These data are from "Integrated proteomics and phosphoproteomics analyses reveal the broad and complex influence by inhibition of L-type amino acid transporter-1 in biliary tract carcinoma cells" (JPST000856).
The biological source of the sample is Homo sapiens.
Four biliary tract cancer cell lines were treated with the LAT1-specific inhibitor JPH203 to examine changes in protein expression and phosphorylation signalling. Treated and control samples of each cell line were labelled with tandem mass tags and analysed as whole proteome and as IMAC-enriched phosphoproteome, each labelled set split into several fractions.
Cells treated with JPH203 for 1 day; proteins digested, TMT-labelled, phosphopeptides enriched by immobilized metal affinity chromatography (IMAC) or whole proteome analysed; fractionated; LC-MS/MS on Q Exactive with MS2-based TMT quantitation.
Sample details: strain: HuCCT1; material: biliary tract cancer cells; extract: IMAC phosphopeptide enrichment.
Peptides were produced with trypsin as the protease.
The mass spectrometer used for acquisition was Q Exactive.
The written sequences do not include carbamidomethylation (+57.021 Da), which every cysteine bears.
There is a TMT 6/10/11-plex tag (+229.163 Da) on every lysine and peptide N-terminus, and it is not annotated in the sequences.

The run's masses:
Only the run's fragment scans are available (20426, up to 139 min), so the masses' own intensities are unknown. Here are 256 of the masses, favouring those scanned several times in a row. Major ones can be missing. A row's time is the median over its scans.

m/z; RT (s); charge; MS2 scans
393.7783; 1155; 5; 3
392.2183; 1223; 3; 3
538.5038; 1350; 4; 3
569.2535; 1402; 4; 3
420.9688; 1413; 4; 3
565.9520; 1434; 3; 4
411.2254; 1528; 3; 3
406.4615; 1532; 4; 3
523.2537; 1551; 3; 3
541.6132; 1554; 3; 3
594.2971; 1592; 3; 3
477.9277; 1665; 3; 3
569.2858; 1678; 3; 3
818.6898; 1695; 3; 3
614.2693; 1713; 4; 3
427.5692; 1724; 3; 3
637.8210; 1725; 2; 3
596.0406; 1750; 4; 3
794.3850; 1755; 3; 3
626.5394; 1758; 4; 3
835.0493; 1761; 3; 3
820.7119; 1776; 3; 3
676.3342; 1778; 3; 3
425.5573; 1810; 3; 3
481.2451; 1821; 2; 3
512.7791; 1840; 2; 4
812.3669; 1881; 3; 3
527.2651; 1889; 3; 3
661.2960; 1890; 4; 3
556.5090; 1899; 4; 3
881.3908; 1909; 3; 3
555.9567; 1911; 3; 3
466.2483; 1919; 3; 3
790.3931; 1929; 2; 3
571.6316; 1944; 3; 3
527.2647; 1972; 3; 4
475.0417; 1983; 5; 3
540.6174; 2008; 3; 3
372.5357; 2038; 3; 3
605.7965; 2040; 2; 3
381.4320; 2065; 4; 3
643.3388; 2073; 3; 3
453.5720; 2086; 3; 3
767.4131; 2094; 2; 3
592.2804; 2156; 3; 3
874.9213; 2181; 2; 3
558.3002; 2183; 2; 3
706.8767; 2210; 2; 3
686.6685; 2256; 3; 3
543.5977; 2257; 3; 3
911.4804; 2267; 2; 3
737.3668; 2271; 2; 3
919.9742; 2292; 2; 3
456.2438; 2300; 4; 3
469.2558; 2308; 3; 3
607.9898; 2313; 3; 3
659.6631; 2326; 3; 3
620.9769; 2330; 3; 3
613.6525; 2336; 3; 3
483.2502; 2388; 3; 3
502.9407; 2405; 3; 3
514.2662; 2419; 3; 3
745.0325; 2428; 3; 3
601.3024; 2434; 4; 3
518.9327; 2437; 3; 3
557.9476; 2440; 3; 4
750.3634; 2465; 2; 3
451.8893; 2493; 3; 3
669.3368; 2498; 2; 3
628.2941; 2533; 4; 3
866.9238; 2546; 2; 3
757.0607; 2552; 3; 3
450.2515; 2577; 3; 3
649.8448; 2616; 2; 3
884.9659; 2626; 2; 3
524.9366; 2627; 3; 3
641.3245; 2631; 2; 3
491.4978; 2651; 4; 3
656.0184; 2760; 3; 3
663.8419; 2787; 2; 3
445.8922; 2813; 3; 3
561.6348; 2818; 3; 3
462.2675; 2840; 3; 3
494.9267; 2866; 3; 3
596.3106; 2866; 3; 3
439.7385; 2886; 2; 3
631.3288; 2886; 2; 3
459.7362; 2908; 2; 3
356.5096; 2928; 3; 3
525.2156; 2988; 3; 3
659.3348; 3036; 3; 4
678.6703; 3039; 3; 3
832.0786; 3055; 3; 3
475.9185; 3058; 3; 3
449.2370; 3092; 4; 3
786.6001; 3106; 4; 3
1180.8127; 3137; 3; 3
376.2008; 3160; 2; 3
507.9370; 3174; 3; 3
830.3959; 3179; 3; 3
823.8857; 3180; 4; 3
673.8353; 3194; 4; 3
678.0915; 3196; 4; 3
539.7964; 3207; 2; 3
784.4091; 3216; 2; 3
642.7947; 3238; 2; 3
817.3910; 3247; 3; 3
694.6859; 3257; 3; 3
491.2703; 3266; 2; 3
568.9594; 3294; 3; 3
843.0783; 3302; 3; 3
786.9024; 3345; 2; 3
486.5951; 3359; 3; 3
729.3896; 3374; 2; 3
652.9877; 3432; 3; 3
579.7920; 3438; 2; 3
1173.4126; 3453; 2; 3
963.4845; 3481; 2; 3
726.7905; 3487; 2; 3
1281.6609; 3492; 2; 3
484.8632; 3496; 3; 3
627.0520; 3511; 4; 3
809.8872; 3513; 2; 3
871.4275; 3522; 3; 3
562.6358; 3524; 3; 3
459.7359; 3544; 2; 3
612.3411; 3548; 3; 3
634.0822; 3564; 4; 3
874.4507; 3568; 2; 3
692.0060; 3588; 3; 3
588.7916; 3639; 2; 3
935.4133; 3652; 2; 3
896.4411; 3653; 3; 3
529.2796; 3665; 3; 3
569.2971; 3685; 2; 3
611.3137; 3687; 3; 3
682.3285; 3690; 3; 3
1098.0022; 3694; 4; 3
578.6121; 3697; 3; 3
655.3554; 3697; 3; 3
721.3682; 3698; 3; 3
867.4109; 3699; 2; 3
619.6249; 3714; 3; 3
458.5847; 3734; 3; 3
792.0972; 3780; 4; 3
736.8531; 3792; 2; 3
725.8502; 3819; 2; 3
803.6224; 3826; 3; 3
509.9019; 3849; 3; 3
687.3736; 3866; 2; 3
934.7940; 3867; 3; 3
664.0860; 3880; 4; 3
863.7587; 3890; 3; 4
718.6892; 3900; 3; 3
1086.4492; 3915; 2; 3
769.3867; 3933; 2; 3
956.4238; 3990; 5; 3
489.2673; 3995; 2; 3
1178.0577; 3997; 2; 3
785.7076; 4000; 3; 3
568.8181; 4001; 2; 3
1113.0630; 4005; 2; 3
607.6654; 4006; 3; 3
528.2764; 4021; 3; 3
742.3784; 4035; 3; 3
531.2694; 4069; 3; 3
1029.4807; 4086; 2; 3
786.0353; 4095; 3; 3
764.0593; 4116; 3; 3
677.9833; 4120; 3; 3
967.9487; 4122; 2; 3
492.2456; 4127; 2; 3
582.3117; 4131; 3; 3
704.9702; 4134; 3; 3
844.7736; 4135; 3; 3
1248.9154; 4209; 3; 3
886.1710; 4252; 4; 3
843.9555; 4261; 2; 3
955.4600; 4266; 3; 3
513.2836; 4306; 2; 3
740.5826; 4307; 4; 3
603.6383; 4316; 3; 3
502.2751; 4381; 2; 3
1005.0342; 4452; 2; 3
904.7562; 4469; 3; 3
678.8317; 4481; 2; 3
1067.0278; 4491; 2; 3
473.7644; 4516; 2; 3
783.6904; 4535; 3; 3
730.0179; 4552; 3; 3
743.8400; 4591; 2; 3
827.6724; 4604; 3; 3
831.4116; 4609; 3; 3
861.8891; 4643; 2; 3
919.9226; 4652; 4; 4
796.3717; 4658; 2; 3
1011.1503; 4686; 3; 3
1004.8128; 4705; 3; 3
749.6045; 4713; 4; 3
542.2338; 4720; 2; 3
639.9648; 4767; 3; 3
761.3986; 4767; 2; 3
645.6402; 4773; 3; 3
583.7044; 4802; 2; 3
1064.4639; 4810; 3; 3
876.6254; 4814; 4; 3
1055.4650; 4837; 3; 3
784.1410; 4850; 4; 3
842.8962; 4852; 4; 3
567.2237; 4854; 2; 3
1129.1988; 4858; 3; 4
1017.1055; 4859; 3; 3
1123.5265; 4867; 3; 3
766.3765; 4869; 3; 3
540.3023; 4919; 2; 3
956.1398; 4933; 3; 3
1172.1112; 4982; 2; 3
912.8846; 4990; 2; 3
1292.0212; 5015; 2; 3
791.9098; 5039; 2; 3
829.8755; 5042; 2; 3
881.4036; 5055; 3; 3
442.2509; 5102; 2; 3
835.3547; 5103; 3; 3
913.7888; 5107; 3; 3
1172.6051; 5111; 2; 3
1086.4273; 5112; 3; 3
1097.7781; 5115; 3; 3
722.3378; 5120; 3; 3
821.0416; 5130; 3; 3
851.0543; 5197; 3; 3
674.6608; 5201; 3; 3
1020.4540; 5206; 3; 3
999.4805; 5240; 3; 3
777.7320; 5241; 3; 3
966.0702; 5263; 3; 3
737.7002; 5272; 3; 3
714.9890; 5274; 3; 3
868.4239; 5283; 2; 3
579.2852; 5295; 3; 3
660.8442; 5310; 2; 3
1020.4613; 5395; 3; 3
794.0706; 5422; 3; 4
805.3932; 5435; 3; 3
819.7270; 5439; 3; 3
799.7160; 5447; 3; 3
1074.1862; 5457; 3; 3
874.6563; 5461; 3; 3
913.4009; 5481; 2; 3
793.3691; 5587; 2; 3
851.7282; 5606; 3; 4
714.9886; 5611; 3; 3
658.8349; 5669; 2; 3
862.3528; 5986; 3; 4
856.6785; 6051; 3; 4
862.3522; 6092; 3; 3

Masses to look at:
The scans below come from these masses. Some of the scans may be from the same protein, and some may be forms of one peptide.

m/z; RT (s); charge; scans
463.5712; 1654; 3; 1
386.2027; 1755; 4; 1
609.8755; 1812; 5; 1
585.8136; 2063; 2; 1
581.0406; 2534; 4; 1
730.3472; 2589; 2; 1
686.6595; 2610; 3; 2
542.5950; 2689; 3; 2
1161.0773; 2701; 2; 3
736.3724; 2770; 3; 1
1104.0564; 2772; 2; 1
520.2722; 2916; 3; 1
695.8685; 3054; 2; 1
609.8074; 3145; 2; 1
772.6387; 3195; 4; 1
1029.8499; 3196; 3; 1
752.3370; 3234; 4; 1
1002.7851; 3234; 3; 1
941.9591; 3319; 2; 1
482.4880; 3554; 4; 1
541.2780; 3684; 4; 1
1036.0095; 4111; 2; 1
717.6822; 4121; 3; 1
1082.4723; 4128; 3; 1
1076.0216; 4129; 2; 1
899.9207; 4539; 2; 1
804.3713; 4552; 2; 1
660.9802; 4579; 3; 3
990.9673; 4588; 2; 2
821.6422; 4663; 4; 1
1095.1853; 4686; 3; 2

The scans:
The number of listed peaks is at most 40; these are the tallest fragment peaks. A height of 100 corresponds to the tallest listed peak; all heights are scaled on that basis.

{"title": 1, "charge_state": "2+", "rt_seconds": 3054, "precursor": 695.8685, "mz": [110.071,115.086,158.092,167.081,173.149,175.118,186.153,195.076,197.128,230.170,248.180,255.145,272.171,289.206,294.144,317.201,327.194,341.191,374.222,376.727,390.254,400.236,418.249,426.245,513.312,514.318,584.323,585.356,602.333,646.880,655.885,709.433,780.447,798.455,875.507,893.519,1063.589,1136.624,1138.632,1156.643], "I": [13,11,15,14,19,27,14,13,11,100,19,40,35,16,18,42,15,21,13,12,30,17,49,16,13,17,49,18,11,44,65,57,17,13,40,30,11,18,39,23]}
Matched peaks: 158.092 y1-NH3 | 175.118 y1 | 197.128 int(PV) | 230.170 tag ion | 255.145 y2-NH3 | 272.171 y2 | 289.206 a1 | 317.201 b1 | 390.254 a2 | 418.249 b2 | 513.312 y4 | 584.323 b4-H3PO4 | 646.880 precursor-H3PO4^2 | 709.433 y6 | 780.447 b6-H3PO4 | 875.507 y8-H3PO4 | 893.519 b7-H3PO4
Proposed peptide: STPS(+79.97)PVLQPR
Match confidence: 99%

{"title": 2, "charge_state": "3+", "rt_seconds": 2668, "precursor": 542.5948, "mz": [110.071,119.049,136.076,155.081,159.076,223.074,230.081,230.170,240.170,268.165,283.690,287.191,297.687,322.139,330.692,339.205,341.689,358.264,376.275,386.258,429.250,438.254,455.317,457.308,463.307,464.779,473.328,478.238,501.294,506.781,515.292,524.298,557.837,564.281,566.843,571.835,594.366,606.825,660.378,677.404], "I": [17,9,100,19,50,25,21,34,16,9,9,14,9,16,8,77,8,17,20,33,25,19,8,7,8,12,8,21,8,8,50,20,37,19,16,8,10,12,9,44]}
Matched peaks: no assignments
Proposed peptide: unassigned

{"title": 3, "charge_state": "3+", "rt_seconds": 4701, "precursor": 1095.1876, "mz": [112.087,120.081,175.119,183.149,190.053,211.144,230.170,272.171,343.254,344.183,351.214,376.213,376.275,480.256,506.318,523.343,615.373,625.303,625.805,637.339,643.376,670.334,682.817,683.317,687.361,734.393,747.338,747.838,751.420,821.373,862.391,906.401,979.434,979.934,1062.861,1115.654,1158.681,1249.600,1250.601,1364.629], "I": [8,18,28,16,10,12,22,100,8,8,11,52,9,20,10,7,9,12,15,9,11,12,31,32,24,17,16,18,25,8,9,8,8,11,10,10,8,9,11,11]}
Matched peaks: 112.087 R-NH3 immonium | 120.081 F immonium | 175.119 y1 | 183.149 int(PI-CO) | 211.144 int(PI) | 230.170 tag ion | 272.171 y2 | 344.183 b4^2 | 351.214 int(PPR) | 376.213 y6^2 | 480.256 int(PPRE) | 625.303 b9^2 | 625.805 b9^2 13C | 637.339 y5-NH3 | 670.334 b4-NH3 | 682.817 b10^2 | 683.317 b10^2 13C | 687.361 b4 | 734.393 y6-NH3 | 747.338 b11^2 | 747.838 b11^2 13C | 751.420 y6 | 862.391 b13-H2O^2 | 906.401 b14-NH3^2 | 979.434 b15^2 | 979.934 b15^2 13C | 1249.600 b9 | 1250.601 b9 13C | 1364.629 b10
Proposed peptide: GREDVSNFDDEFTSEAPILT(+79.97)PPREPR
Match confidence: 80%
Competing matches: GREDVSNFDDEFT(+79.97)SEAPILTPPREPR [5%]

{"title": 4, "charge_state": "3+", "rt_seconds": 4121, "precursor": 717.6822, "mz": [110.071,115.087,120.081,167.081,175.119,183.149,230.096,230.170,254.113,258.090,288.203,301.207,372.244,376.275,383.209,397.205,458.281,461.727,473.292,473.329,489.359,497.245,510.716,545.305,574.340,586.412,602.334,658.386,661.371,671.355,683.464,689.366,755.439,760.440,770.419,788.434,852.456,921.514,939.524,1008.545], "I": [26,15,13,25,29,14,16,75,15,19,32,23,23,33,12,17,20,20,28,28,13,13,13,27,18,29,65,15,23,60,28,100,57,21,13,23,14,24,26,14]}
Matched peaks: 175.119 y1 | 230.096 int(PC-CO) | 230.170 tag ion | 258.090 int(PC) | 288.203 y2 | 301.207 b1 | 372.244 b2 | 473.292 b3 | 545.305 y5 | 574.340 a4 | 602.334 b4 | 658.386 y6 | 661.371 a5 | 671.355 b5-H2O | 689.366 b5 | 755.439 y7 | 760.440 a6 | 770.419 b6-H2O | 788.434 b6 | 921.514 y9-H2O | 939.524 y9 | 1008.545 y10-H3PO4
Proposed peptide: AATESVPCS(+79.97)PSPLAGEIR
Match confidence: 80%
Competing matches: AATESVPCSPS(+79.97)PLAGEIR [20%]

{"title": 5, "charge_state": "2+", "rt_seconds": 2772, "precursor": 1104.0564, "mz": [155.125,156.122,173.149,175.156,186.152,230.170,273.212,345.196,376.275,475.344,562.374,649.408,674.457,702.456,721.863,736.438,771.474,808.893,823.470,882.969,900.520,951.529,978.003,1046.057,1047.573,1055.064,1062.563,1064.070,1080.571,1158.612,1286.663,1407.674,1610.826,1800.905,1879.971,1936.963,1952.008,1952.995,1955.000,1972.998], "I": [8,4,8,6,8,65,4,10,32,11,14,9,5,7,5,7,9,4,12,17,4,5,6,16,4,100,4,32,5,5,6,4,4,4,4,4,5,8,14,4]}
Matched peaks: 230.170 tag ion | 345.196 b1 | 376.275 y1 | 475.344 y2 | 562.374 y3 | 649.408 y4 | 674.457 a2 | 702.456 b2 | 736.438 y5 | 771.474 b3-H3PO4 | 823.470 y6 | 882.969 y12-H3PO4^2 | 900.520 b4-H3PO4 | 951.529 y7 | 1055.064 precursor-H3PO4^2 | 1062.563 y8-H2O | 1080.571 y8 | 1158.612 b6-H3PO4 | 1286.663 b7-H3PO4 | 1407.674 y11-H3PO4
Proposed peptide: DKS(+79.97)EEEQSSSSVK
Match confidence: 99%

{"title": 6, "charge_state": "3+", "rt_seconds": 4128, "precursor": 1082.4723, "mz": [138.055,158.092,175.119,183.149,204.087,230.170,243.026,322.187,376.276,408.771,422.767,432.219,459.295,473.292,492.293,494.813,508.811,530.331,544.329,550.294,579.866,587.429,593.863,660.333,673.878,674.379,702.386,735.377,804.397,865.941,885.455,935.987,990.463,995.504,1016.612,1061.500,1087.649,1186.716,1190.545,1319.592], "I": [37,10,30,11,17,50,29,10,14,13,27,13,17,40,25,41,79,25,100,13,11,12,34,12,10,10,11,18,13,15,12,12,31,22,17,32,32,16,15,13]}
Matched peaks: 158.092 y1-NH3 | 175.119 y1 | 230.170 tag ion | 322.187 y2 | 422.767 b3^2 | 473.292 b4^2 | 492.293 y4 | 508.811 b5^2 | 544.329 b6^2 | 587.429 b1 | 593.863 b7^2 | 673.878 b8^2 | 674.379 b8^2 13C | 702.386 b9^2 | 735.377 y7 | 804.397 y8-H3PO4 | 865.941 b12-H3PO4^2 | 990.463 y10-H3PO4 | 1016.612 b5 | 1061.500 y11-H3PO4 | 1087.649 b6 | 1186.716 b7 | 1190.545 y12-H3PO4 | 1319.592 y13-H3PO4
Proposed peptide: KQETAAVCGET(+79.97)DEEAGES(+79.97)GGEGIFR
Match confidence: 99%

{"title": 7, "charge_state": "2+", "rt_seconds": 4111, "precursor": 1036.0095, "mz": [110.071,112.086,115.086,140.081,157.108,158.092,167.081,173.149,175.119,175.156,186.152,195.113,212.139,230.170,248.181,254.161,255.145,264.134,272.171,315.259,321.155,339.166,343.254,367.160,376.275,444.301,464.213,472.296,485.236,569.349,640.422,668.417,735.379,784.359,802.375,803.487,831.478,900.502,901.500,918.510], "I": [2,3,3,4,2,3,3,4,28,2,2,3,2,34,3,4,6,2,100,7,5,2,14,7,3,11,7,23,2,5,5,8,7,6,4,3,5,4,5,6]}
Matched peaks: 112.086 R-NH3 immonium | 157.108 y1-H2O | 158.092 y1-NH3 | 175.119 y1 | 195.113 int(PP) | 230.170 tag ion | 254.161 y2-H2O | 255.145 y2-NH3 | 272.171 y2 | 315.259 a1 | 339.166 int(SPPG) | 343.254 b1 | 367.160 int(PPGD) | 444.301 a2 | 464.213 int(PPPGD) | 472.296 b2 | 569.349 b3 | 640.422 a4 | 668.417 b4 | 735.379 y7 | 803.487 a5 | 831.478 b5 | 900.502 b6-H2O | 901.500 b6-H2O 13C | 918.510 b6
Proposed peptide: LEPVYSPPGS(+79.97)PPPGDPR
Match confidence: 95%

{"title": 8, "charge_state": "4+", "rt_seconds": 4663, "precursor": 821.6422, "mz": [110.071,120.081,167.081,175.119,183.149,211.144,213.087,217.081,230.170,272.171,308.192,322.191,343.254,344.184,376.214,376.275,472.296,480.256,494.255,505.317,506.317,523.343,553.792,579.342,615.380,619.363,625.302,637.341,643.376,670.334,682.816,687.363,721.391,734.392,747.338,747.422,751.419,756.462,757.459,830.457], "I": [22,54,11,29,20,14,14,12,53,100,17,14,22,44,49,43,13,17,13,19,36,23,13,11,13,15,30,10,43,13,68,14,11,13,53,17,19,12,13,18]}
Matched peaks: 120.081 F immonium | 175.119 y1 | 183.149 int(PI-CO) | 211.144 int(PI) | 217.081 int(SE) | 230.170 tag ion | 272.171 y2 | 344.184 b4^2 | 376.214 y6^2 | 480.256 int(PPRE) | 494.255 b7^2 | 579.342 y10-H3PO4^2 | 625.302 b9^2 | 637.341 y5-NH3 | 670.334 b4-NH3 | 682.816 b10^2 | 687.363 b4 | 734.392 y6-NH3 | 747.338 b11^2 | 751.419 y6
Proposed peptide: GREDVSNFDDEFTSEAPILT(+79.97)PPREPR
Match confidence: 85%

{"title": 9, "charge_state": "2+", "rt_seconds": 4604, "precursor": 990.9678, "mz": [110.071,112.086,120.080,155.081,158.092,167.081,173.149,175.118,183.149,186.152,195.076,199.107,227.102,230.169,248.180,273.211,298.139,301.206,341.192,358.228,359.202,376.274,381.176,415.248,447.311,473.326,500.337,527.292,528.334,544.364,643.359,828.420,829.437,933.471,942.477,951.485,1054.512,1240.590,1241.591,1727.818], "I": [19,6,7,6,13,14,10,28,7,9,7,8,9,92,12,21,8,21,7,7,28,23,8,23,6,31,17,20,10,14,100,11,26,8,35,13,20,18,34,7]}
Matched peaks: 112.086 R-NH3 immonium | 158.092 y1-NH3 | 175.118 y1 | 199.107 int(PE-CO) | 227.102 int(PE) | 230.169 tag ion | 273.211 a1 | 298.139 int(PEA) | 301.206 b1 | 341.192 y3-H2O | 358.228 b2 | 359.202 y3 | 415.248 b3 | 500.337 a4 | 527.292 y5-H3PO4 | 528.334 b4 | 643.359 b5 | 828.420 y8-H3PO4 | 829.437 b6 | 1054.512 y10-H3PO4 | 1240.590 y11-H3PO4
Proposed peptide: AGGLDWPEATEVS(+79.97)PSR
Match confidence: 95%

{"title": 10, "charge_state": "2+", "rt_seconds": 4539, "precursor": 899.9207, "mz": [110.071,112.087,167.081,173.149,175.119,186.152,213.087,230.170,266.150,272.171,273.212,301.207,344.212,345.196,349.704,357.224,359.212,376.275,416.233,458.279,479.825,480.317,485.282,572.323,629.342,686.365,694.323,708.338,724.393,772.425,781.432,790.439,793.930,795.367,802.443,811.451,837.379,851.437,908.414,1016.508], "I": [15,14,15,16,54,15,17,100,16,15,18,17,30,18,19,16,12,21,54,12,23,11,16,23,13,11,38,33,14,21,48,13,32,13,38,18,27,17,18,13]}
Matched peaks: 112.087 R-NH3 immonium | 175.119 y1 | 230.170 tag ion | 273.212 a1 | 301.207 b1 | 357.224 y3-H3PO4 | 416.233 b2 | 694.323 b4 | 795.367 b5
Proposed peptide: ADYDTLS(+79.97)LRS(+79.97)LR
Match confidence: 75%
Competing matches: ADYDT(+79.97)LSLRS(+79.97)LR [15%]

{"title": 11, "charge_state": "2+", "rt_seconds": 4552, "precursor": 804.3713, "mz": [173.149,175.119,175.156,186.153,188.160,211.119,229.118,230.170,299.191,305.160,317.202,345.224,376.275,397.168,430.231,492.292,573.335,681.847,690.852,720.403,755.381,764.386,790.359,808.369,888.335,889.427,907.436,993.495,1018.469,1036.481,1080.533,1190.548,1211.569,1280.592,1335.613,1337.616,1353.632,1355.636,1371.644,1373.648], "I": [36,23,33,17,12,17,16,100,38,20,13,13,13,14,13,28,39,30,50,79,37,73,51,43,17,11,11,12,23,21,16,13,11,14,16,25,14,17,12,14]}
Matched peaks: 230.170 tag ion | 305.160 y2-NH3 | 397.168 b1 | 430.231 b2-H3PO4 | 492.292 y4 | 720.403 y6 | 755.381 precursor-H3PO4^2 | 790.359 b6-H3PO4 | 888.335 b6 | 889.427 b7-H3PO4 | 993.495 y9 | 1018.469 b8-H3PO4 | 1080.533 y10 | 1211.569 y11
Proposed peptide: S(+79.97)MSSADVEVARF
Match confidence: 99%

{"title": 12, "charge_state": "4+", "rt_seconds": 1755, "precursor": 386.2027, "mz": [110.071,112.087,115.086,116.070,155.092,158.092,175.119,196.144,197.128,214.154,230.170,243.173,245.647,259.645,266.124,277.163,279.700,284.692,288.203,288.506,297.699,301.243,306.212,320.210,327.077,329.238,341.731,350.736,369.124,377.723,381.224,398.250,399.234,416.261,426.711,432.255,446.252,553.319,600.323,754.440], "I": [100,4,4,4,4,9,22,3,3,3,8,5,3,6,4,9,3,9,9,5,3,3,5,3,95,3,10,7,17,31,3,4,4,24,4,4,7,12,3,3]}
Matched peaks: 110.071 H immonium | 112.087 R-NH3 immonium | 158.092 y1-NH3 | 175.119 y1 | 230.170 tag ion | 243.173 b2^2 | 266.124 int(HQ) | 277.163 y4^2 | 284.692 b3-H3PO4^2 | 288.203 y2 | 301.243 a1 | 320.210 b4-H3PO4^2 | 329.238 b1 | 377.723 b5-H3PO4^2 | 398.250 y3-H2O | 399.234 y3-NH3 | 416.261 y3 | 426.711 b5^2 | 446.252 b6-H3PO4^2 | 553.319 y4 | 754.440 b5-H3PO4
Proposed peptide: VRT(+79.97)ADHHQLR
Match confidence: 99%

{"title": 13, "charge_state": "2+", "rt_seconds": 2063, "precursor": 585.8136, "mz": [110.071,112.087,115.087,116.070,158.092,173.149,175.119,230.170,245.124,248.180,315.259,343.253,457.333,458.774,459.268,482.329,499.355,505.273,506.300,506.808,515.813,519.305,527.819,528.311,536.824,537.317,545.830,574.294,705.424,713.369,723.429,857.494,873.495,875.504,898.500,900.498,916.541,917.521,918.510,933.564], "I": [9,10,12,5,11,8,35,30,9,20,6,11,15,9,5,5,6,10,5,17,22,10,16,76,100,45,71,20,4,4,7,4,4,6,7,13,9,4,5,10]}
Matched peaks: 112.087 R-NH3 immonium | 158.092 y1-NH3 | 175.119 y1 | 230.170 tag ion | 245.124 y2-NH3 | 315.259 a1 | 343.253 b1 | 482.329 b2-NH3 | 499.355 b2 | 505.273 y5 | 536.824 precursor-H3PO4^2 | 574.294 y6-H3PO4
Proposed peptide: LRS(+79.97)ATASR
Match confidence: 90%
Competing matches: LRSAT(+79.97)ASR [5%]

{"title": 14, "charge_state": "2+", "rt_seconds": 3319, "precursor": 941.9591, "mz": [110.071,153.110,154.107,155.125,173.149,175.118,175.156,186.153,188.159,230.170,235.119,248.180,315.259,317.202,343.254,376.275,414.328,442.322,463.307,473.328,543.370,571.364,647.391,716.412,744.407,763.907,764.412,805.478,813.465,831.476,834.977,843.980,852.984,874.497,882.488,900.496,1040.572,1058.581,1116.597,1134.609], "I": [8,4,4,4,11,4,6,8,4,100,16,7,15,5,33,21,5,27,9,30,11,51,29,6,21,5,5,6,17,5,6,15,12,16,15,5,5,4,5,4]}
Matched peaks: 110.071 H immonium | 230.170 tag ion | 235.119 int(PH) | 315.259 a1 | 343.254 b1 | 376.275 y1 | 414.328 a2 | 442.322 b2 | 463.307 y2 | 543.370 a3 | 571.364 b3 | 647.391 y4 | 716.412 y5-H3PO4 | 805.478 b5 | 813.465 y6-H3PO4 | 874.497 b6-H3PO4
Proposed peptide: LVEPHS(+79.97)PS(+79.97)PSSK
Match confidence: 95%

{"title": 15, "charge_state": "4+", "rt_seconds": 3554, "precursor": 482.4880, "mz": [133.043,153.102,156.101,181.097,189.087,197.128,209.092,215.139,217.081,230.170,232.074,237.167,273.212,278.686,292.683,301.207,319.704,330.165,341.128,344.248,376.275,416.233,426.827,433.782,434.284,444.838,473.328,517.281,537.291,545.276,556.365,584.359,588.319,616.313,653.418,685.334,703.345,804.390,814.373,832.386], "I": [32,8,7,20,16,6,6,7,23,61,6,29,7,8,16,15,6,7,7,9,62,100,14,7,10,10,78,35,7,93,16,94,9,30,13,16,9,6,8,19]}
Matched peaks: 133.043 C(cam) immonium | 189.087 int(SE-CO) | 217.081 int(SE) | 230.170 tag ion | 232.074 int(AC) | 237.167 y2^2 | 273.212 a1 | 278.686 y3-H3PO4^2 | 301.207 b1 | 330.165 int(SEL) | 376.275 y1 | 416.233 b2 | 473.328 y2 | 517.281 a3 | 545.276 b3 | 556.365 y3-H3PO4 | 588.319 a4 | 616.313 b4 | 653.418 y4-H3PO4 | 685.334 b5-H2O | 703.345 b5 | 804.390 a6 | 814.373 b6-H2O | 832.386 b6
Proposed peptide: ADEASELACPT(+79.97)PK
Match confidence: 99%

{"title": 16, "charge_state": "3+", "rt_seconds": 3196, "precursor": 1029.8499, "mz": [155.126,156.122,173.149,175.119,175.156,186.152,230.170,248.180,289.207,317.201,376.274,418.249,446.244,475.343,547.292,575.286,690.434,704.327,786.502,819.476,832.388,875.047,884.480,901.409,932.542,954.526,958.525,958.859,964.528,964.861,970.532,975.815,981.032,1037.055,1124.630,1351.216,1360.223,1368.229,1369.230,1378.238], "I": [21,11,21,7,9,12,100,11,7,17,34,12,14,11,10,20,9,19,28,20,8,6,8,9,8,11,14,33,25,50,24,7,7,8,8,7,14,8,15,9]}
Matched peaks: 230.170 tag ion | 289.207 a1 | 317.201 b1 | 376.274 y1 | 418.249 a2 | 446.244 b2 | 475.343 y2 | 547.292 a3 | 575.286 b3 | 690.434 y4 | 704.327 b4 | 819.476 y5 | 832.388 b5 | 901.409 b6-H3PO4
Proposed peptide: SEEEQS(+79.97)SS(+79.97)SVKKDETNVK
Match confidence: 25%
Competing matches: SEEEQS(+79.97)S(+79.97)SSVKKDETNVK [25%]; SEEEQS(+79.97)SSS(+79.97)VKKDETNVK [20%]; SEEEQSS(+79.97)S(+79.97)SVKKDETNVK [10%]

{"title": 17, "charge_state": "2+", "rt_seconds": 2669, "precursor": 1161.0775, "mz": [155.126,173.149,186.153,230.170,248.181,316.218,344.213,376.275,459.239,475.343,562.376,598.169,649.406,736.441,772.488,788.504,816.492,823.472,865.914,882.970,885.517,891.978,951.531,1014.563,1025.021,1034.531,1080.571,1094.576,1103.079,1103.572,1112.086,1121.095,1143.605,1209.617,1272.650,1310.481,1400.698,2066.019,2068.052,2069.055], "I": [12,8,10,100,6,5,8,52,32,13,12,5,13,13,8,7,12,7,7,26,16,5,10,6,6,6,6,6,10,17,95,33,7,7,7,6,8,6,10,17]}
Against scan 5, the neutral mass is about 114.04 Da heavier. The peaks in common include that scan's y1, y2, y3, y4, y5, y6, y7 and y8. Shifted by that mass: scan 5's b1 to 459.239 (b2 here), b2 to 816.492 (b3 here).
Matched peaks: 230.170 tag ion | 316.218 a1 | 344.213 b1 | 376.275 y1 | 459.239 b2 | 475.343 y2 | 562.376 y3 | 649.406 y4 | 736.441 y5 | 788.504 a3 | 816.492 b3 | 823.472 y6 | 882.970 y12-H3PO4^2 | 885.517 b4-H3PO4 | 951.531 y7 | 1014.563 b5-H3PO4 | 1080.571 y8 | 1112.086 precursor-H3PO4^2 | 1143.605 b6-H3PO4 | 1209.617 y9 | 1272.650 b7-H3PO4 | 1400.698 b8-H3PO4
Proposed peptide: NDKS(+79.97)EEEQSSSSVK
Match confidence: 99%

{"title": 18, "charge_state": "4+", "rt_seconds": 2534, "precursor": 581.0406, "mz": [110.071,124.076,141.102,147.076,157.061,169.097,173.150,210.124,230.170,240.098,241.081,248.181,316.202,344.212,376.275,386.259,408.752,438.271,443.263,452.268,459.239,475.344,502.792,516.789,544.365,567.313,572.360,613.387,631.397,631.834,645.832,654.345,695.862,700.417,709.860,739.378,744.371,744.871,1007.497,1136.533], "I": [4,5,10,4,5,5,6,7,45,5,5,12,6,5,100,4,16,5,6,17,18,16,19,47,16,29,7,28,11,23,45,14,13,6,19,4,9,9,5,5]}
Same neutral mass as scan 17, at another charge, but 2 min earlier. A modification may sit on another residue here, which would move the fragments between the two sites. Shared peaks include that scan's b1, b2, y1 and y2.
Matched peaks: 230.170 tag ion | 316.202 y4-H3PO4^2 | 344.212 b1 | 376.275 y1 | 408.752 b3^2 | 443.263 b4-H2O^2 | 452.268 b4^2 | 459.239 b2 | 475.344 y2 | 516.789 b5^2 | 544.365 y3-H3PO4 | 631.397 y4-H3PO4 | 645.832 b7^2 | 709.860 b8^2 | 744.371 b9-H2O^2 | 744.871 b9-NH3^2
Proposed peptide: NDKSEEEQSSSS(+79.97)VK
Match confidence: 90%
Competing matches: NDKSEEEQSSS(+79.97)SVK [10%]

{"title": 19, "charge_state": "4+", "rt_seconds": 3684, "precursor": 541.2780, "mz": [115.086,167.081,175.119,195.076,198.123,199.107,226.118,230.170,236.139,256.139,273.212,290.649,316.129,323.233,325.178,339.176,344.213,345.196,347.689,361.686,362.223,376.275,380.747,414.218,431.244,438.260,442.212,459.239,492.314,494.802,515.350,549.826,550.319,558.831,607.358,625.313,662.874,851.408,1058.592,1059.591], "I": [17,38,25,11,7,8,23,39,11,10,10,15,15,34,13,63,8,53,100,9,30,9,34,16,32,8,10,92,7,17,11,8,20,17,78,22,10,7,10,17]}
Matched peaks: 175.119 y1 | 198.123 int(PQ-CO) | 226.118 int(PQ) | 230.170 tag ion | 323.233 y3^2 | 345.196 b1 | 380.747 y4^2 | 431.244 a2 | 438.260 y5^2 | 442.212 b2-NH3 | 459.239 b2 | 494.802 y6^2 | 515.350 y2-NH3 | 549.826 y7-H2O^2 | 550.319 y7-NH3^2 | 558.831 y7^2 | 607.358 y8^2 | 625.313 b4-H3PO4 | 662.874 y9-H2O^2 | 851.408 b6-H3PO4
Proposed peptide: DNPS(+79.97)PEPQLDDIKR
Match confidence: 99%

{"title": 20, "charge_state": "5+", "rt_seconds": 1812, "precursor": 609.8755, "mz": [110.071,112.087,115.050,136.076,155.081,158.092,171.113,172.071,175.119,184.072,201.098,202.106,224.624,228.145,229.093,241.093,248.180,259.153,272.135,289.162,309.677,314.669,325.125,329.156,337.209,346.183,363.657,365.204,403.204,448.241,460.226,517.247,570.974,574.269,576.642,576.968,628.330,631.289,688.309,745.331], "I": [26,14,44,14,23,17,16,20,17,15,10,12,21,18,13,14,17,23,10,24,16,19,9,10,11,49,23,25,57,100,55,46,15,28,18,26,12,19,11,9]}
Matched peaks: 110.071 H immonium | 112.087 R-NH3 immonium | 115.050 int(GG) | 136.076 Y immonium | 155.081 int(PG) | 158.092 y1-NH3 | 171.113 int(GI) | 172.071 int(GGG) | 175.119 y1 | 202.106 y5^2 | 229.093 int(GGGG) | 272.135 y3-NH3 | 289.162 y3 | 329.156 y4-NH3 | 346.183 y4 | 403.204 y5 | 460.226 y6 | 517.247 y7 | 574.269 y8 | 631.289 y9 | 688.309 y10 | 745.331 y11
Proposed peptide: HT(+79.97)PTPGIYM(+15.99)GRPTHSGGGGGGGGGGGGGGGGR
Match confidence: 55%
Competing matches: HTPT(+79.97)PGIYM(+15.99)GRPTHSGGGGGGGGGGGGGGGGR [25%]

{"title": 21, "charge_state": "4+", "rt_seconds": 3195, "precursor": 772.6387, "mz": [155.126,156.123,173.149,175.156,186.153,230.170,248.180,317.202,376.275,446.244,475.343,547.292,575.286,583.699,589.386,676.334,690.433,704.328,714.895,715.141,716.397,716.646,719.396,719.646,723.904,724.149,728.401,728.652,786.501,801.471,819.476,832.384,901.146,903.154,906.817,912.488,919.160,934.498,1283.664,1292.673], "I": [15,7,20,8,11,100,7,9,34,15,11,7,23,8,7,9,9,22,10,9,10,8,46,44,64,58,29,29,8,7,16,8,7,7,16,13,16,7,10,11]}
Matched peaks: 230.170 tag ion | 317.202 b1 | 376.275 y1 | 446.244 b2 | 475.343 y2 | 547.292 a3 | 575.286 b3 | 589.386 y3 | 676.334 a4 | 690.433 y4 | 704.328 b4 | 801.471 y5-H2O | 819.476 y5 | 832.384 b5 | 934.498 y6
Proposed peptide: SEEEQS(+79.97)S(+79.97)SSVKKDETNVK
Match confidence: 20%
Competing matches: SEEEQS(+79.97)SSS(+79.97)VKKDETNVK [15%]; SEEEQS(+79.97)SS(+79.97)SVKKDETNVK [15%]; SEEEQSS(+79.97)SS(+79.97)VKKDETNVK [15%]

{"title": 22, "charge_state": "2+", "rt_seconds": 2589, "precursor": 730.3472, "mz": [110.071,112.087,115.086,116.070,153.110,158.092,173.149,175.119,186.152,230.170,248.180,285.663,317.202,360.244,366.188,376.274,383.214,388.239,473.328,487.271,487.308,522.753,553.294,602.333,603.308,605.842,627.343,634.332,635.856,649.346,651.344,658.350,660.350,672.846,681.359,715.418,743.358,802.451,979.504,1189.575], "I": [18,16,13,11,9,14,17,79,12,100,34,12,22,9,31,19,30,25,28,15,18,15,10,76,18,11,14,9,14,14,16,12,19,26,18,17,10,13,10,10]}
Matched peaks: 112.087 R-NH3 immonium | 158.092 y1-NH3 | 175.119 y1 | 230.170 tag ion | 317.202 b1 | 360.244 a2 | 388.239 b2 | 487.308 b3 | 602.333 b4 | 681.359 precursor-H3PO4^2 | 715.418 b5 | 802.451 b6
Proposed peptide: SAVDLSCS(+79.97)RR
Match confidence: 90%
Competing matches: SAVDLS(+79.97)CSRR [10%]

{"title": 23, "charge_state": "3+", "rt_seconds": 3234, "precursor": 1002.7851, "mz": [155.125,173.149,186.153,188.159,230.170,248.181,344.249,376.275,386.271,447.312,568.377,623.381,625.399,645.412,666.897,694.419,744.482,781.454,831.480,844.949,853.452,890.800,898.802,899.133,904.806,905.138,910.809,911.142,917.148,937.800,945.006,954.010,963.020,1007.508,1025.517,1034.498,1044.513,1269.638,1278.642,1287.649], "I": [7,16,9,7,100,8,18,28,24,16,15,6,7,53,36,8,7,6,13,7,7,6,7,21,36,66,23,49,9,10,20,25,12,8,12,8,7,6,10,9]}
Matched peaks: 230.170 tag ion | 376.275 y1 | 386.271 b1 | 447.312 y2 | 568.377 b3-H3PO4 | 623.381 y8^2 | 625.399 b4-H3PO4 | 645.412 y4 | 666.897 y9^2 | 831.480 y6 | 853.452 y12^2
Proposed peptide: RLS(+79.97)GS(+79.97)S(+79.97)EDEEDSGKGEPTAK
Match confidence: 90%

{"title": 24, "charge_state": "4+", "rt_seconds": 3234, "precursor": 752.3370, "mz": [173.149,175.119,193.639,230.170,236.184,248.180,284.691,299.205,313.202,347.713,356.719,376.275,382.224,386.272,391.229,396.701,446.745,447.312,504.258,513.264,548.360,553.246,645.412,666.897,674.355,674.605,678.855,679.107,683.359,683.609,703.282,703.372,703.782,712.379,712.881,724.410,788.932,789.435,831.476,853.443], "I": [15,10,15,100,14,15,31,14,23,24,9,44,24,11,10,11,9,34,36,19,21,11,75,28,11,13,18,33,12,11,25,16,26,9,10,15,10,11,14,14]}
The same neutral mass as scan 23, in a different charge state and at about the same time. Shared peaks include scan 23's b1, y1, y2, y4, y6 and y9^2.
Matched peaks: 193.639 b1^2 | 230.170 tag ion | 284.691 b3-H3PO4^2 | 313.202 b4-H3PO4^2 | 376.275 y1 | 386.272 b1 | 396.701 b5-H3PO4^2 | 447.312 y2 | 548.360 y3 | 645.412 y4 | 666.897 y9^2 | 724.410 y10^2 | 788.932 y11^2 | 789.435 y11^2 13C | 831.476 y6
Proposed peptide: RLS(+79.97)GS(+79.97)S(+79.97)EDEEDSGKGEPTAK
Match confidence: 95%

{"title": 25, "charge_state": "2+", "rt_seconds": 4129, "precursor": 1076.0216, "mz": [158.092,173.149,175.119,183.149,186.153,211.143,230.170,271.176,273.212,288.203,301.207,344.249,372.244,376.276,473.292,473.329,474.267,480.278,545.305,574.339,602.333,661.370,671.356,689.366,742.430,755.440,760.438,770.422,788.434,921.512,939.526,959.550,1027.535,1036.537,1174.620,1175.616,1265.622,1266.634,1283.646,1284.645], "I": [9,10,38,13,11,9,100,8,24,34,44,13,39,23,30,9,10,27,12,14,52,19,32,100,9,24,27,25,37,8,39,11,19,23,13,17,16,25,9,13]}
Matched peaks: 158.092 y1-NH3 | 175.119 y1 | 183.149 int(PL-CO) | 211.143 int(PL) | 230.170 tag ion | 271.176 y2-NH3 | 273.212 a1 | 288.203 y2 | 301.207 b1 | 344.249 a2 | 372.244 b2 | 473.292 b3 | 474.267 y4 | 545.305 y5 | 574.339 a4 | 602.333 b4 | 661.370 a5 | 671.356 b5-H2O | 689.366 b5 | 755.440 y7 | 760.438 a6 | 770.422 b6-H2O | 788.434 b6 | 921.512 y9-H2O | 939.526 y9 | 1265.622 y12-H3PO4
Proposed peptide: AATESVPCS(+79.97)PSPLAGEIR
Match confidence: 98%

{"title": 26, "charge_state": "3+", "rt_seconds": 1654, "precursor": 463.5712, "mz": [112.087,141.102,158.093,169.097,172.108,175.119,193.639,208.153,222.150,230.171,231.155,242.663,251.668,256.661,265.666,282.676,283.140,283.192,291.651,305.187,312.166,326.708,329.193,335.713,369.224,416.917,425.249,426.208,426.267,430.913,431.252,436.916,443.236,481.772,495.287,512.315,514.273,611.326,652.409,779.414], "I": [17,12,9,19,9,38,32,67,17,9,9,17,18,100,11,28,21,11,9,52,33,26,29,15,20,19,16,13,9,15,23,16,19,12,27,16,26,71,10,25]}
Matched peaks: 112.087 R-NH3 immonium | 141.102 int(PA-CO) | 158.093 y1-NH3 | 169.097 int(PA) | 175.119 y1 | 193.639 b1^2 | 222.150 b2^2 | 230.171 tag ion | 256.661 b3-H3PO4^2 | 283.140 int(PAN) | 305.187 b4-H3PO4^2 | 312.166 y3-NH3 | 329.193 y3 | 426.208 y4-NH3 | 426.267 b2-NH3 | 430.913 precursor-H3PO4^3 | 431.252 precursor-H3PO4^3 13C | 443.236 y4 | 481.772 b8-H3PO4^2 | 512.315 b3-H3PO4 | 514.273 y5 | 611.326 y6 | 779.414 y8
Proposed peptide: RGS(+79.97)PAPANPGR
Match confidence: 99%

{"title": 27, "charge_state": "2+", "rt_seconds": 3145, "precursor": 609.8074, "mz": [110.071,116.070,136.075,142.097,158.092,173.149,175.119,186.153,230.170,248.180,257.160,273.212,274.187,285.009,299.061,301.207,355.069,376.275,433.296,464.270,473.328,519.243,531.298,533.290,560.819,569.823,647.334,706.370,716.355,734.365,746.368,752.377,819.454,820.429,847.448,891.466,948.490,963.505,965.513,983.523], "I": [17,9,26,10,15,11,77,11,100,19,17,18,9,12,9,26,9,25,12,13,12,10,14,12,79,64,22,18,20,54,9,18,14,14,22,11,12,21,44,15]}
Matched peaks: 136.075 Y immonium | 158.092 y1-NH3 | 175.119 y1 | 230.170 tag ion | 257.160 y2-NH3 | 273.212 a1 | 274.187 y2 | 301.207 b1 | 464.270 b2 | 533.290 b3-H3PO4 | 560.819 precursor-H3PO4^2 | 647.334 b4-H3PO4 | 734.365 b5-H3PO4 | 820.429 y7-H3PO4 | 847.448 b6-H3PO4
Proposed peptide: AYS(+79.97)NSIVR
Match confidence: 85%
Competing matches: AYSNS(+79.97)IVR [15%]

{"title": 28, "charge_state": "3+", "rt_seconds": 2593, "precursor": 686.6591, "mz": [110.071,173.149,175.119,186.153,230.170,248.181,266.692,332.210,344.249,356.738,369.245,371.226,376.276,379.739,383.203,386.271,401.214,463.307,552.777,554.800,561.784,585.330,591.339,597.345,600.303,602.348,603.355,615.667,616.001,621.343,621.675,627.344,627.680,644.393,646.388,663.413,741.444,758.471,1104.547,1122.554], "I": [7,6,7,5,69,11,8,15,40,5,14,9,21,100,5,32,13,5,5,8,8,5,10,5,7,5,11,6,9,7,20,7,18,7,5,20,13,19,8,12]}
Matched peaks: 230.170 tag ion | 266.692 y2^2 | 332.210 b4-H3PO4^2 | 371.226 y4-NH3^2 | 376.276 y1 | 379.739 y4^2 | 383.203 int(PER) | 386.271 b1 | 600.303 y8-H3PO4^2 | 644.393 y3-NH3 | 663.413 b4-H3PO4 | 741.444 y4-NH3 | 758.471 y4
Proposed peptide: RPPT(+79.97)PCS(+79.97)DPERK
Match confidence: 90%

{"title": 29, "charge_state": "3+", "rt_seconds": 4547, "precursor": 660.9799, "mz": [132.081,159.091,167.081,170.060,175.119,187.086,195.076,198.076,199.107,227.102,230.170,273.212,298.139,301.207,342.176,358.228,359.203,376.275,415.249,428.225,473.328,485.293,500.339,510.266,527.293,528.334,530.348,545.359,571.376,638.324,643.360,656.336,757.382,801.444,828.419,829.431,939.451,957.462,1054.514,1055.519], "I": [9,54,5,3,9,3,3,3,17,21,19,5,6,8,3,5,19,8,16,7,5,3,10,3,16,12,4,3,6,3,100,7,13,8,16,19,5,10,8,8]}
Same neutral mass as scan 9, at another charge. The peaks in common include that scan's b1, b2, b3, b4, b5, b6, y1 and y3.
Matched peaks: 159.091 W immonium | 175.119 y1 | 199.107 int(PE-CO) | 227.102 int(PE) | 230.170 tag ion | 273.212 a1 | 298.139 int(PEA) | 301.207 b1 | 342.176 y3-NH3 | 358.228 b2 | 359.203 y3 | 415.249 b3 | 428.225 y4-H3PO4 | 500.339 a4 | 527.293 y5-H3PO4 | 528.334 b4 | 643.360 b5 | 656.336 y6-H3PO4 | 757.382 y7-H3PO4 | 801.444 a6 | 828.419 y8-H3PO4 | 829.431 b6 | 957.462 y9-H3PO4 | 1054.514 y10-H3PO4 | 1055.519 y10-H3PO4 13C
Proposed peptide: AGGLDWPEATEVS(+79.97)PSR
Match confidence: 99%

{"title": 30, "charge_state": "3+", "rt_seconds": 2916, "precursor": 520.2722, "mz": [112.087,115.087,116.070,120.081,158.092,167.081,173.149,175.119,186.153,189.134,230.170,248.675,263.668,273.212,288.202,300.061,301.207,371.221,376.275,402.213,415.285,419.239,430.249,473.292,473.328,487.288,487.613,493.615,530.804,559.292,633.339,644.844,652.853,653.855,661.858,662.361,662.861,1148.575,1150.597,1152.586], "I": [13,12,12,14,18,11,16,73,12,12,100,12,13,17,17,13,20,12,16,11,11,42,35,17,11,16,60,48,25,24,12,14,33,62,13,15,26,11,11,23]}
Matched peaks: 112.087 R-NH3 immonium | 120.081 F immonium | 158.092 y1-NH3 | 175.119 y1 | 230.170 tag ion | 273.212 a1 | 301.207 b1 | 402.213 y3-NH3 | 419.239 y3 | 430.249 b2 | 487.288 b5^2 | 487.613 precursor-H3PO4^3 | 559.292 b3
Proposed peptide: AEEGKS(+79.97)PFR
Match confidence: 99%

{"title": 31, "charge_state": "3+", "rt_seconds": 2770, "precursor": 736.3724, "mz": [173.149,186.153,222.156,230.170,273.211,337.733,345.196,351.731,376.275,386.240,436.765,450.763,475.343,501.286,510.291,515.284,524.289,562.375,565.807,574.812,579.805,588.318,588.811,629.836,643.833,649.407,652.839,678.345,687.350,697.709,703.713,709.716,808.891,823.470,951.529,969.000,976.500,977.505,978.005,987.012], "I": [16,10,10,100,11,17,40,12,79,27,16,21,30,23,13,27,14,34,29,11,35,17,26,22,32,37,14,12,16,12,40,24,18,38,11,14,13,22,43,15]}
Same neutral mass as scan 5, at another charge and at about the same time. Shared peaks include scan 5's b1, y1, y2, y3, y4, y6 and y7.
Matched peaks: 230.170 tag ion | 345.196 b1 | 351.731 b2^2 | 376.275 y1 | 386.240 b3-H3PO4^2 | 450.763 b4-H3PO4^2 | 475.343 y2 | 515.284 b5-H3PO4^2 | 562.375 y3 | 579.805 b6-H3PO4^2 | 643.833 b7-H3PO4^2 | 649.407 y4 | 687.350 b8-H3PO4^2 | 703.713 precursor-H3PO4^3 | 823.470 y6 | 951.529 y7
Proposed peptide: DKS(+79.97)EEEQSSSSVK
Match confidence: 99%

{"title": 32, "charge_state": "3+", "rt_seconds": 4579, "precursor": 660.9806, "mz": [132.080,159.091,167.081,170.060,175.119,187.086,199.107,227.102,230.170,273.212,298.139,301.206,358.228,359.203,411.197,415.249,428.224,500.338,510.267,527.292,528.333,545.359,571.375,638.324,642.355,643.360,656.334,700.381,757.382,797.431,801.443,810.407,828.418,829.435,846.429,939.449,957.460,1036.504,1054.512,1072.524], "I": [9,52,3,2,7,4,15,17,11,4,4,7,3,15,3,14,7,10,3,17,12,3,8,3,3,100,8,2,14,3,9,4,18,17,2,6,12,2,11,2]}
The same neutral mass as scan 9, in a different charge state and at about the same time. Recurring here: scan 9's b1, b2, b3, b4, b5, b6, y1 and y3.
Matched peaks: 159.091 W immonium | 175.119 y1 | 199.107 int(PE-CO) | 227.102 int(PE) | 230.170 tag ion | 273.212 a1 | 298.139 int(PEA) | 301.206 b1 | 358.228 b2 | 359.203 y3 | 415.249 b3 | 428.224 y4-H3PO4 | 500.338 a4 | 527.292 y5-H3PO4 | 528.333 b4 | 643.360 b5 | 656.334 y6-H3PO4 | 757.382 y7-H3PO4 | 801.443 a6 | 828.418 y8-H3PO4 | 829.435 b6 | 957.460 y9-H3PO4 | 1054.512 y10-H3PO4
Proposed peptide: AGGLDWPEATEVS(+79.97)PSR
Match confidence: 98%

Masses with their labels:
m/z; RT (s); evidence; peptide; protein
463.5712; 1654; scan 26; RGS(+79.97)PAPANPGR; RPS6KA4
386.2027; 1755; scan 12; VRT(+79.97)ADHHQLR; PKP3
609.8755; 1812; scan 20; HT(+79.97)PTPGIYM(+15.99)GRPTHSGGGGGGGGGGGGGGGGR (uncertain); TRA2A, if the peptide is right
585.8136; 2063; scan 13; LRS(+79.97)ATASR (site uncertain); RPS6KA4
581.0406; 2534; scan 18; NDKSEEEQSSSS(+79.97)VK (site uncertain); HNRNPC
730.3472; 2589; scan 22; SAVDLSCS(+79.97)RR (site uncertain); PKP3
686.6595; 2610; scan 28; RPPT(+79.97)PCS(+79.97)DPERK; HIRIP3
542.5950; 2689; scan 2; unassigned; -
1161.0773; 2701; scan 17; NDKS(+79.97)EEEQSSSSVK; HNRNPC
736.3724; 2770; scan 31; DKS(+79.97)EEEQSSSSVK; HNRNPC
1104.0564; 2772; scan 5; DKS(+79.97)EEEQSSSSVK; HNRNPC
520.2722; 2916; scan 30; AEEGKS(+79.97)PFR; ZNF609
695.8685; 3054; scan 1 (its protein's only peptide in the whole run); STPS(+79.97)PVLQPR; DOT1L (rests on one peptide)
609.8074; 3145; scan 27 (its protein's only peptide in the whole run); AYS(+79.97)NSIVR (site uncertain); WDR13 (rests on one peptide)
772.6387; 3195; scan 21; SEEEQS(+79.97)S(+79.97)SSVKKDETNVK (only a guess); HNRNPC, if the peptide is right
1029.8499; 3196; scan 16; SEEEQS(+79.97)SS(+79.97)SVKKDETNVK (only a guess); HNRNPC, if the peptide is right
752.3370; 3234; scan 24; RLS(+79.97)GS(+79.97)S(+79.97)EDEEDSGKGEPTAK; HIRIP3
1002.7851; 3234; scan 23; RLS(+79.97)GS(+79.97)S(+79.97)EDEEDSGKGEPTAK; HIRIP3
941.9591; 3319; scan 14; LVEPHS(+79.97)PS(+79.97)PSSK; ZNF609
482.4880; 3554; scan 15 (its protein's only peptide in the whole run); ADEASELACPT(+79.97)PK; FASN (rests on one peptide)
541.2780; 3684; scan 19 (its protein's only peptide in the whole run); DNPS(+79.97)PEPQLDDIKR; EAF1 (rests on one peptide)
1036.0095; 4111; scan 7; LEPVYSPPGS(+79.97)PPPGDPR; RPS6KA4
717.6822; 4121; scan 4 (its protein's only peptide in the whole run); AATESVPCS(+79.97)PSPLAGEIR (site uncertain); C19orf47 (rests on one peptide)
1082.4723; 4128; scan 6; KQETAAVCGET(+79.97)DEEAGES(+79.97)GGEGIFR; PRR12
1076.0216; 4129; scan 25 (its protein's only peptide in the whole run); AATESVPCS(+79.97)PSPLAGEIR; C19orf47 (rests on one peptide)
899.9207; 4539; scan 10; ADYDTLS(+79.97)LRS(+79.97)LR (site uncertain); PKP3
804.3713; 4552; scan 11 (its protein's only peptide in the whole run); S(+79.97)MSSADVEVARF; BAIAP2 (rests on one peptide)
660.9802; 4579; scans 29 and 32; AGGLDWPEATEVS(+79.97)PSR; PKP3
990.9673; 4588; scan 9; AGGLDWPEATEVS(+79.97)PSR; PKP3
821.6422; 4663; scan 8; GREDVSNFDDEFTSEAPILT(+79.97)PPREPR; PKN2
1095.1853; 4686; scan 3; GREDVSNFDDEFTSEAPILT(+79.97)PPREPR (site uncertain); PKN2

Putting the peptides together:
- Scans 5, 17, 18 and 31: 2 peptides of Heterogeneous nuclear ribonucleoproteins C1/C2 (HNRNPC, P07910). These scans cover residues 230-243 of its 306 residues. Scans 16 and 21 may belong here too.
- Scans 7, 13 and 26: 3 peptides of Ribosomal protein S6 kinase alpha-4 (RPS6KA4, O75676). These scans cover residues 338-354 and 735-753 of its 772 residues.
- Scans 9, 10, 12, 22, 29 and 32: 4 peptides of Plakophilin-3 (PKP3, Q9Y446). These scans cover residues 123-132, 174-185, 226-241 and 664-673 of its 797 residues.
- Scans 14 and 30: 2 peptides of Zinc finger protein 609 (ZNF609, O15014). These scans cover residues 571-582 and 753-761 of its 1411 residues.
- Scans 23, 24 and 28: 2 peptides of HIRA-interacting protein 3 (HIRIP3, Q9BW71). These scans cover residues 81-92 and 328-347 of its 556 residues.